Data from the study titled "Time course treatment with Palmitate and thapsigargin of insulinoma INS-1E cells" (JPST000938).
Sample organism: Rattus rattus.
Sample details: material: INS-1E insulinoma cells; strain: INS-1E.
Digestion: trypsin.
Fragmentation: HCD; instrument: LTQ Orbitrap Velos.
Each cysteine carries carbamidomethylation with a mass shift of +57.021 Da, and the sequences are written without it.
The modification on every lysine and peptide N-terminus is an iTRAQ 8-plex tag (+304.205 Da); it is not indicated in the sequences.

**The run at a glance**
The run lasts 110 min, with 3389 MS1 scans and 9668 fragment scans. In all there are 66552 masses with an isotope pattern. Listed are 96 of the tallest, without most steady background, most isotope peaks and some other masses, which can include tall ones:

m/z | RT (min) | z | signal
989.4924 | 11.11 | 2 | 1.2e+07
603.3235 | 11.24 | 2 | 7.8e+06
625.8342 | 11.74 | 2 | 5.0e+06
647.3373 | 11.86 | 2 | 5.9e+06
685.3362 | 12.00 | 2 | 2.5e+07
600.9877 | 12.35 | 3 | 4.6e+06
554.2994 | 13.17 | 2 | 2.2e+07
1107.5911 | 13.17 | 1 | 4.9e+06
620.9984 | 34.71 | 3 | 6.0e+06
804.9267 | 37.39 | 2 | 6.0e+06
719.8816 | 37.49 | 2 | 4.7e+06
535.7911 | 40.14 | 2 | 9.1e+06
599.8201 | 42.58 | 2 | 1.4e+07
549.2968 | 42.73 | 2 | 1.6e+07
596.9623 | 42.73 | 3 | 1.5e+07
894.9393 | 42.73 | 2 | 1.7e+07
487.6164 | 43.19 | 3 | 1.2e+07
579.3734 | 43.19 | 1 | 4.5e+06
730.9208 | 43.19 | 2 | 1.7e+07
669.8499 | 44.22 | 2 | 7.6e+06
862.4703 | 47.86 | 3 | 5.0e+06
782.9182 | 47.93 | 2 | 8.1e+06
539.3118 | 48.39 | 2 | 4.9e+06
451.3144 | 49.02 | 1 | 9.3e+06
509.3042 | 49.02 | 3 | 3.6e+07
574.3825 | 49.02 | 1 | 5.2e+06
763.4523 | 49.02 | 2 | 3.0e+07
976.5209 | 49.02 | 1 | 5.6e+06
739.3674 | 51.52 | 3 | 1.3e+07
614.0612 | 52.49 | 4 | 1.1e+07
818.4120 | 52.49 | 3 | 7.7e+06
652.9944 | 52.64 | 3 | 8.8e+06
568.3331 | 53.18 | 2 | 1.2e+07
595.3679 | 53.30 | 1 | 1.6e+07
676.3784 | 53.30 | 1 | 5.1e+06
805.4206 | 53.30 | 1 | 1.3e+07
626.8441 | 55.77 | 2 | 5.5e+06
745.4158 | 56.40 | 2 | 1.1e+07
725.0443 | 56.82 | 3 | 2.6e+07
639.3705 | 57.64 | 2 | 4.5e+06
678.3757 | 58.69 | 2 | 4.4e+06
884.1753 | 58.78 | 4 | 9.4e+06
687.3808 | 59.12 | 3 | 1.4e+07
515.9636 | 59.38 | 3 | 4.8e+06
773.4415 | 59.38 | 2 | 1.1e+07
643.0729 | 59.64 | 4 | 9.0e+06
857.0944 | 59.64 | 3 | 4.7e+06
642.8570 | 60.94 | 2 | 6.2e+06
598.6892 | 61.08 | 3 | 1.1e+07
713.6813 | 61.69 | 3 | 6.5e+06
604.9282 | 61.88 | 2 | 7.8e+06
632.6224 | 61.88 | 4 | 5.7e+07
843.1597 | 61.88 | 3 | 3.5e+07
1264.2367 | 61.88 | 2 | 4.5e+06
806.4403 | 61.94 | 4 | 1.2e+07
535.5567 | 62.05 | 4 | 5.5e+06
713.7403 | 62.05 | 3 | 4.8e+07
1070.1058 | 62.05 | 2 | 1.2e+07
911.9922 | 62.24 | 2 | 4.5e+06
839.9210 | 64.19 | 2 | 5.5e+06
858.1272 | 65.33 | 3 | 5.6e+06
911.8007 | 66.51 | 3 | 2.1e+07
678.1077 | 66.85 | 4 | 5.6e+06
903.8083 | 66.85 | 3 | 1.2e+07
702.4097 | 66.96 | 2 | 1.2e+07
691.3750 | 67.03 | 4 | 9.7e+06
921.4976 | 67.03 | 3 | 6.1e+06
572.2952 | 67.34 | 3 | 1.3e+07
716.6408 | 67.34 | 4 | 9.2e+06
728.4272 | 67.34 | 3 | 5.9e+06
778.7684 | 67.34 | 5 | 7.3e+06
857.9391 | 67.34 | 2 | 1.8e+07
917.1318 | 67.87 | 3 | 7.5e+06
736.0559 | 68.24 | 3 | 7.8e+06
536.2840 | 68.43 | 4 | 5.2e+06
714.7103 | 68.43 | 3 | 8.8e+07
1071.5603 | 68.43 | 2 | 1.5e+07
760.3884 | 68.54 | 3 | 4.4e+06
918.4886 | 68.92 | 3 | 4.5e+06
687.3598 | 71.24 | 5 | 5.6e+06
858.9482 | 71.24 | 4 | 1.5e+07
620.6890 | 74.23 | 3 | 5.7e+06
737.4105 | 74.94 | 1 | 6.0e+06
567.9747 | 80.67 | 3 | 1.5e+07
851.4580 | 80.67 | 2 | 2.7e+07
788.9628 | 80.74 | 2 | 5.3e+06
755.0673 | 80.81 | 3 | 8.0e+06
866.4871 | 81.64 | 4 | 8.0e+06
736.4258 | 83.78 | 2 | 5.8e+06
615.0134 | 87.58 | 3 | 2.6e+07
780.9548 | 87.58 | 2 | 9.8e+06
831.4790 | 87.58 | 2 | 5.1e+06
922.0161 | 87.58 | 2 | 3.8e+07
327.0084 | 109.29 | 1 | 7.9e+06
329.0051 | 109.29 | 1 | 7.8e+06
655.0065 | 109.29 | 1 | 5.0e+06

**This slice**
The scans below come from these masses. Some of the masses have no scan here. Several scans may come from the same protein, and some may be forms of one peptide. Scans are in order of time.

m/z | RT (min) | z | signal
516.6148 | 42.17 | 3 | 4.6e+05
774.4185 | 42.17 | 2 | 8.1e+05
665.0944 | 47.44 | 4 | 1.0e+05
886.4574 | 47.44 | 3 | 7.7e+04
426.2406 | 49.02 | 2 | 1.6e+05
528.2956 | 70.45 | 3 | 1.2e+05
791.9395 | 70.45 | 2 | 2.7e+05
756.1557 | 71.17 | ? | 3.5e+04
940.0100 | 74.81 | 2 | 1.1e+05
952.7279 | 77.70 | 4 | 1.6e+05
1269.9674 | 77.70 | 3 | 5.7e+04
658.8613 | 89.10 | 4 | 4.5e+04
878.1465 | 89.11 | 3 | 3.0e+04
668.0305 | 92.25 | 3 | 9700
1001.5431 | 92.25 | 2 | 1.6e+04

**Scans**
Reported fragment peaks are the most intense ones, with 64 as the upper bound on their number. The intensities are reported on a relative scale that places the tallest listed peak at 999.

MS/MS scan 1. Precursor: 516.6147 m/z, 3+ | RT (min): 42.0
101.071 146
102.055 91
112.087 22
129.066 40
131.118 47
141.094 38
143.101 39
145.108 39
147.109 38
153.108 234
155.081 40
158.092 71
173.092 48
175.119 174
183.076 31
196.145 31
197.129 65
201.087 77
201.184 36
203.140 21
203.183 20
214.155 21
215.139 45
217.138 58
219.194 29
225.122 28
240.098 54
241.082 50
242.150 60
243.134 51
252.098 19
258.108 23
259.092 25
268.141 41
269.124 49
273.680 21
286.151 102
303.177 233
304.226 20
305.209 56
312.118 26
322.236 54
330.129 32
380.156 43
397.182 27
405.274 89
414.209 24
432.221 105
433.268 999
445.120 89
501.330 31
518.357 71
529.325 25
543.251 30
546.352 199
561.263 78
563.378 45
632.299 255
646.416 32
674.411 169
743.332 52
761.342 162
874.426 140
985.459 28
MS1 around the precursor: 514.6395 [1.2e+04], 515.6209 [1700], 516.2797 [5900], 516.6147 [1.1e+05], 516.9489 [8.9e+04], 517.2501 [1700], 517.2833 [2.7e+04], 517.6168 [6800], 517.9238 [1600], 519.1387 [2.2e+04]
Peaks accounted for: 175.12: y1 +R, 303.18: y2 +Q, 432.22: y3 +E, 561.26: y4 +E, 632.30: y5 +A, 761.34: y6 +E, 874.43: y7 +L, 433.27: b1 +Q, 546.35: b2 +L, 674.41: b3 +Q, 158.09: y1-NH3, 286.15: y2-NH3, 414.21: y3-H2O, 543.25: y4-H2O, 743.33: y6-H2O, 985.46: y8-NH3, 529.33: b2-NH3, 405.27: a1, 518.36: a2, 646.42: a3, 173.09: EA-CO internal, 183.08: EA-H2O internal, 201.09: EA internal, 214.16: LQ-CO internal, 215.14: LE-CO internal, 225.12: LE-H2O internal, 240.10: EQ-H2O internal, 241.08: EE-H2O internal, 242.15: LQ internal, 243.13: LE internal, 258.11: EQ internal, 259.09: EE internal, 312.12: EAE-H2O internal, 330.13: EAE internal, 101.07: imm(Q), 102.06: imm(E), 112.09: imm(R-NH3), 305.21: whole tag
Likeliest peptide: QLQLEAEEQR
Conf.: secure, 99%
Other candidates: none found
Source protein: Leucine rich repeat containing 47 (Lrrc47, F1LT49, Rattus norvegicus)

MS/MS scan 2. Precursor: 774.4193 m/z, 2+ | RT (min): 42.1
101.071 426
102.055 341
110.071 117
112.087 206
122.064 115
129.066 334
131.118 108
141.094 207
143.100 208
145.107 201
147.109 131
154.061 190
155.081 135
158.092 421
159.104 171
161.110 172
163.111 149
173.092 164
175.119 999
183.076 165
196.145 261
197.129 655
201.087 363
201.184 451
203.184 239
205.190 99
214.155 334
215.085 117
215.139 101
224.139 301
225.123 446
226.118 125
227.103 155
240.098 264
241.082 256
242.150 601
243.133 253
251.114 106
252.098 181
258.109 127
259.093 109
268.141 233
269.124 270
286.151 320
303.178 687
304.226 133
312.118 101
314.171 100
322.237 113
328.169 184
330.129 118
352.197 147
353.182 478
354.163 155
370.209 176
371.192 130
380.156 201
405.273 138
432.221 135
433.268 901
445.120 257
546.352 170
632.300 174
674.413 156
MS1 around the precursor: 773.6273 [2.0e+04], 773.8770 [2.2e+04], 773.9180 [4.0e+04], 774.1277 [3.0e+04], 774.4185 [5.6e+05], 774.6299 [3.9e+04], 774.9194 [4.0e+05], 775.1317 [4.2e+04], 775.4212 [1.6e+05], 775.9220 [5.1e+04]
Same neutral mass as scan 1, in a different charge state and at about the same time. The peaks in common include that scan's b1, b2, b3, y1, y2, y3 and y5.
Peaks accounted for: 175.12: y1 +R, 303.18: y2 +Q, 432.22: y3 +E, 632.30: y5 +AE, 433.27: b1 +Q, 546.35: b2 +L, 674.41: b3 +Q, 158.09: y1-NH3, 286.15: y2-NH3, 405.27: a1, 312.12: EAE-H2O internal, 314.17: LEA internal, 330.13: EAE internal, 353.18: QLE-H2O internal, 371.19: QLE internal, 101.07: imm(Q), 102.06: imm(E), 112.09: imm(R-NH3)
Likeliest peptide: QLQLEAEEQR
Conf.: secure, 99%
Other candidates: none found
Source protein: Leucine rich repeat containing 47 (Lrrc47, F1LT49, Rattus norvegicus)

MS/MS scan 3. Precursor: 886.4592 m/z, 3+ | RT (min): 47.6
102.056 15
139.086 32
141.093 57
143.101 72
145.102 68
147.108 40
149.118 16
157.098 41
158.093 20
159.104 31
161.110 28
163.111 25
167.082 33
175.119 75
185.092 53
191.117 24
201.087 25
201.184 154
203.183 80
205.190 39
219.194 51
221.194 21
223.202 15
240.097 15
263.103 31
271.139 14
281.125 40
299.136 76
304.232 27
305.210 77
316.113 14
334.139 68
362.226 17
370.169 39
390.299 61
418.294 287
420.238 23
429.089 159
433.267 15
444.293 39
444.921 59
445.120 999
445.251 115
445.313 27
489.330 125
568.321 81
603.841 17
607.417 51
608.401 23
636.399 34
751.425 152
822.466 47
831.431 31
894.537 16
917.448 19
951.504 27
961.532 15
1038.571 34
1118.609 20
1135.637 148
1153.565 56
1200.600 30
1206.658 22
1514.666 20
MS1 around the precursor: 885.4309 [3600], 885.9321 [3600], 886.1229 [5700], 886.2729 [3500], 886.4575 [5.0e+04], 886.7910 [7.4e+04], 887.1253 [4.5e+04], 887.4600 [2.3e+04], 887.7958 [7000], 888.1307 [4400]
Peaks accounted for: 175.12: y1 +R, 607.42: y2 +K, 894.54: y5 +GTE, 1135.64: y8 +PGS, 568.32: y8++, 1206.66: y9 +A, 603.84: y9++, 418.29: b1 +I, 489.33: b2 +A, 636.40: b3 +F, 751.43: b4 +D, 822.47: b5 +A, 951.50: b6 +E, 1153.57: b8 +SD, 158.09: y1-NH3, 1118.61: y8-NH3, 390.30: a1, 608.40: a3, 281.13: PSN-H2O internal, 299.14: PSN internal, 316.11: DAE internal, 334.14: AFD internal, 370.17: PSNA internal, 102.06: imm(E), 305.21: whole tag
Likeliest peptide: IAFDAESDPSNAPGSGTEKR
Conf.: secure, 99%
Other candidates: none found
Source protein: Engulfment and cell motility 2 (Elmo2, A0A8I6G6K9, Rattus norvegicus)

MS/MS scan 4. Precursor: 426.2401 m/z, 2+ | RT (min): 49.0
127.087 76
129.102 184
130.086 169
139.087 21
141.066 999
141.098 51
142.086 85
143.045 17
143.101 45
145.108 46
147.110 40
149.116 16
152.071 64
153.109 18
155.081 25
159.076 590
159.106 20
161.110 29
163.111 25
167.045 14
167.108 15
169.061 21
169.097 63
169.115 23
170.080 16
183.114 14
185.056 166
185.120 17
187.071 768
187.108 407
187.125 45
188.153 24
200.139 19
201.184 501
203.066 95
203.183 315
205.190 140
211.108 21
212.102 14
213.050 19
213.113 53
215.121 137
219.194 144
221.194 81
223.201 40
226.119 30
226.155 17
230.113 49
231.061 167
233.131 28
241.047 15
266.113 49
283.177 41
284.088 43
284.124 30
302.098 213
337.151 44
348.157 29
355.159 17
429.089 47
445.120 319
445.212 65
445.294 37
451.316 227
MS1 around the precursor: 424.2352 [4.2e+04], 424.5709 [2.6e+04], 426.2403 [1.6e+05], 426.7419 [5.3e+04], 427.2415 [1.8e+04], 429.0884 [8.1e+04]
Peaks accounted for: nothing assigned
Likeliest peptide: unidentified

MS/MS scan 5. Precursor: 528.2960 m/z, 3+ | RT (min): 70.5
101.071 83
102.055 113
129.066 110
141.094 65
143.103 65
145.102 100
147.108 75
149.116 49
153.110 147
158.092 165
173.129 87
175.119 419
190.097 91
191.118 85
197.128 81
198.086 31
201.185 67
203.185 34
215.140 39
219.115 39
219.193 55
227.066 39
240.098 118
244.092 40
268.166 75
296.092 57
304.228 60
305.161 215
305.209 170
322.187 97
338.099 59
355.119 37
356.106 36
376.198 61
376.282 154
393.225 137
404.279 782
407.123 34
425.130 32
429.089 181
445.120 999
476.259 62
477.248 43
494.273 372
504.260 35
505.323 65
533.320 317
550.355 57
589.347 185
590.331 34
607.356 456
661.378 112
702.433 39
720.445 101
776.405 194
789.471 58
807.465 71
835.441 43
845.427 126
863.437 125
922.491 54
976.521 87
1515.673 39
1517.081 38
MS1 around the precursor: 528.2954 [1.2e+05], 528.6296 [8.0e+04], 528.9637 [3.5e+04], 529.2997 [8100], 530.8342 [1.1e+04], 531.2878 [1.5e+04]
Peaks accounted for: 175.12: y1 +R, 322.19: y2 +F, 393.23: y3 +A, 494.27: y4 +T, 607.36: y5 +L, 720.45: y6 +L, 807.47: y7 +S, 922.49: y8 +D, 404.28: b1 +V, 533.32: b2 +E, 661.38: b3 +Q, 776.41: b4 +D, 863.44: b5 +S, 976.52: b6 +L, 158.09: y1-NH3, 305.16: y2-NH3, 376.20: y3-NH3, 476.26: y4-H2O, 477.25: y4-NH3, 589.35: y5-H2O, 590.33: y5-NH3, 702.43: y6-H2O, 789.47: y7-H2O, 845.43: b5-H2O, 376.28: a1, 505.32: a2, 835.44: a5, 191.12: AF-CO internal, 197.13: LT-H2O internal, 215.14: LT internal, 219.12: AF internal, 244.09: QD internal, 101.07: imm(Q), 102.06: imm(E), 305.21: whole tag
Likeliest peptide: VEQDSLLTAFR
Conf.: secure, 99%
Other candidates: none found
Source protein: Ataxin-10 (Atxn10, Q9ER24, Rattus norvegicus)

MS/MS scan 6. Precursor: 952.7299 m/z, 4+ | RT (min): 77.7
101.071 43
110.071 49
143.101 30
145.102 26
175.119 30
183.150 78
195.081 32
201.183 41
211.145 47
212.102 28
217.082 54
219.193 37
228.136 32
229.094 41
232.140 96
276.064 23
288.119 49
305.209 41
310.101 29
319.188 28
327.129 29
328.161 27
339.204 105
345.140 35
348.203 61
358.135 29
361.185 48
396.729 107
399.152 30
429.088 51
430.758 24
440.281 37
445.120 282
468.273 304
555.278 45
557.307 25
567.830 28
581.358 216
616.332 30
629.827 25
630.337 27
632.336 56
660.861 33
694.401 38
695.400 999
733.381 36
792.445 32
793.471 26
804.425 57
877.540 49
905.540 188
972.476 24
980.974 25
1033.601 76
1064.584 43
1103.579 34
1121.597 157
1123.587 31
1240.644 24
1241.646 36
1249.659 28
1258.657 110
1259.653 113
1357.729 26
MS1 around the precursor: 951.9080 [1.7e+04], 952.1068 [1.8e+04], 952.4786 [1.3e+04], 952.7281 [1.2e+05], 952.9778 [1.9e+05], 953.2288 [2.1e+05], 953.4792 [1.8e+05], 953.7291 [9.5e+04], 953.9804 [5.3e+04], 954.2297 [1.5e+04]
Peaks accounted for: 175.12: y1 +R, 232.14: y2 +G, 361.19: y3 +E, 632.34: y6 +GTI, 733.38: y7 +T, 804.43: y8 +A, 1064.58: y10 +LF, 1121.60: y11 +G, 1258.66: y12 +H, 629.83: y12++, 1357.73: y13 +V, 980.97: y18++, 468.27: b1 +Y, 581.36: b2 +L, 695.40: b3 +N, 792.45: b4 +P, 905.54: b5 +L, 1033.60: b6 +Q, 1249.66: b8 +TD, 557.31: y5-H2O, 1103.58: y11-H2O, 1240.64: y12-H2O, 1241.65: y12-NH3, 972.48: y18-NH3++, 440.28: a1, 877.54: a5, 183.15: PL-CO internal, 211.15: PL internal, 212.10: NP internal, 217.08: TD internal, 228.14: LN internal, 229.09: NN internal, 276.06: CD internal, 288.12: TDA internal, 327.13: QTD-H2O internal, 328.16: NNV internal, 339.20: PLQ internal, 345.14: QTD internal, 358.14: ENN internal, 555.28: PLQTD internal, 101.07: imm(Q), 110.07: imm(H), 305.21: whole tag, 630.34: y12++ isotope, 1259.65: y12 isotope
Likeliest peptide: YLNPLQTDAAENNVCDINTVHGLFATGTIEGR
Conf.: secure, 99%
Other candidates: none found
Source protein: Nucleolar protein 10 (Nol10, Q66H99, Rattus norvegicus)

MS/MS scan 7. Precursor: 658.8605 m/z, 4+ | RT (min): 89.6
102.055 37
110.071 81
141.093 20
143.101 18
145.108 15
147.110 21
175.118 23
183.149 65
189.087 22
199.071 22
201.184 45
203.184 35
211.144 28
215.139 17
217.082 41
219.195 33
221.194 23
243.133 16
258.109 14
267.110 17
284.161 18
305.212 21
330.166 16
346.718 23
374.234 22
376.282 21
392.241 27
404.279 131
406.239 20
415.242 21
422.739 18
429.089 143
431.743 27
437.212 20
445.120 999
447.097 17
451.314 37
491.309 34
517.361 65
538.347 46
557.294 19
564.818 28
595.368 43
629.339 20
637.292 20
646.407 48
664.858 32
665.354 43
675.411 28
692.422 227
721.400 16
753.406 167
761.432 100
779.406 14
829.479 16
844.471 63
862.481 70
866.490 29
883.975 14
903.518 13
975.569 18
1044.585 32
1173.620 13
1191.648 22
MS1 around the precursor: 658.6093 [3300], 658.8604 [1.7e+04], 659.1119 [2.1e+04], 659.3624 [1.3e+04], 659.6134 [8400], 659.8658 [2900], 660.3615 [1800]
Peaks accounted for: 451.31: y1 +K, 538.35: y2 +S, 595.37: y3 +G, 692.42: y4 +P, 346.72: y4++, 829.48: y5 +H, 415.24: y5++, 564.82: y8++ +GLE, 629.34: y9++ +E, 664.86: y10++ +A, 721.40: y11++ +L, 404.28: b1 +V, 517.36: b2 +L, 646.41: b3 +E, 761.43: b4 +D, 862.48: b5 +T, 975.57: b6 +L, 1191.65: b8 +SE, 406.24: y5-H2O++, 844.47: b5-H2O, 1044.59: b7-H2O, 1173.62: b8-H2O, 376.28: a1, 258.11: AEG internal, 330.17: DTL internal, 437.21: GLEH internal, 102.06: imm(E), 110.07: imm(H), 305.21: whole tag, 665.35: y10++ isotope
Likeliest peptide: VLEDTLSELAEGLEHPGSK
Conf.: secure, 99%
Other candidates: none found
Source protein: Calcineurin-binding protein cabin-1 (Cabin1, O88480, Rattus norvegicus)

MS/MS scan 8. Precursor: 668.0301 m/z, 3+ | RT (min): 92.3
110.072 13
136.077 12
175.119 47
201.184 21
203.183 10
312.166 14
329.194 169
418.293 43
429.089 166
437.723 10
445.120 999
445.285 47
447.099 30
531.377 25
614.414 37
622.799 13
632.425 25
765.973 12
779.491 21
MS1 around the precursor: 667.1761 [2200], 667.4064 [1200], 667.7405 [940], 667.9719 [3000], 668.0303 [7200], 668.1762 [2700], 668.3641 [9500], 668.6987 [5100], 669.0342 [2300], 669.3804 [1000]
Peaks accounted for: 175.12: y1 +R, 329.19: y3 +PG, 418.29: b1 +L, 531.38: b2 +L, 632.43: b3 +T, 779.49: b4 +F, 312.17: y3-NH3, 614.41: b3-H2O, 136.08: imm(Y)
Likeliest peptide: LLTFLEISSSYDPGR
Conf.: probable, 90%
Other candidates: none found
Source protein: VPS39 subunit of HOPS complex (Vps39, A0A0G2KA50, Rattus norvegicus)

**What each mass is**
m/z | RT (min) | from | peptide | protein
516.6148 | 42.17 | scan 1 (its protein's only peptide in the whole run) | QLQLEAEEQR | Lrrc47 (rests on one peptide)
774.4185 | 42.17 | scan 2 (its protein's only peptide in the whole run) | QLQLEAEEQR | Lrrc47 (rests on one peptide)
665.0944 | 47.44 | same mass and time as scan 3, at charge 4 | IAFDAESDPSNAPGSGTEKR | Elmo2
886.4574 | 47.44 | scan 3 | IAFDAESDPSNAPGSGTEKR | Elmo2
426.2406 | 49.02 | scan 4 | unknown | -
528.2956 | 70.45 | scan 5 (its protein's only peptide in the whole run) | VEQDSLLTAFR | Atxn10 (rests on one peptide)
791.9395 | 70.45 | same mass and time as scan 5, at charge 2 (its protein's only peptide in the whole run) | VEQDSLLTAFR | Atxn10 (rests on one peptide)
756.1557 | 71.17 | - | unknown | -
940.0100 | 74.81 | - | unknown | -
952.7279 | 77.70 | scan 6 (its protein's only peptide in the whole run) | YLNPLQTDAAENNVCDINTVHGLFATGTIEGR | Nol10 (rests on one peptide)
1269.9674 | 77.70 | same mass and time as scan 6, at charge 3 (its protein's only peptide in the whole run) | YLNPLQTDAAENNVCDINTVHGLFATGTIEGR | Nol10 (rests on one peptide)
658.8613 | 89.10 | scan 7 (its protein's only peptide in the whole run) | VLEDTLSELAEGLEHPGSK | Cabin1 (rests on one peptide)
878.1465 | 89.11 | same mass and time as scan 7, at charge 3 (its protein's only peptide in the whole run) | VLEDTLSELAEGLEHPGSK | Cabin1 (rests on one peptide)
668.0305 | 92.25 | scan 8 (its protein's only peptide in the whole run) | LLTFLEISSSYDPGR | Vps39 (rests on one peptide)
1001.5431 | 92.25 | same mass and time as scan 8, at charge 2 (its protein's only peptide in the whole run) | LLTFLEISSSYDPGR | Vps39 (rests on one peptide)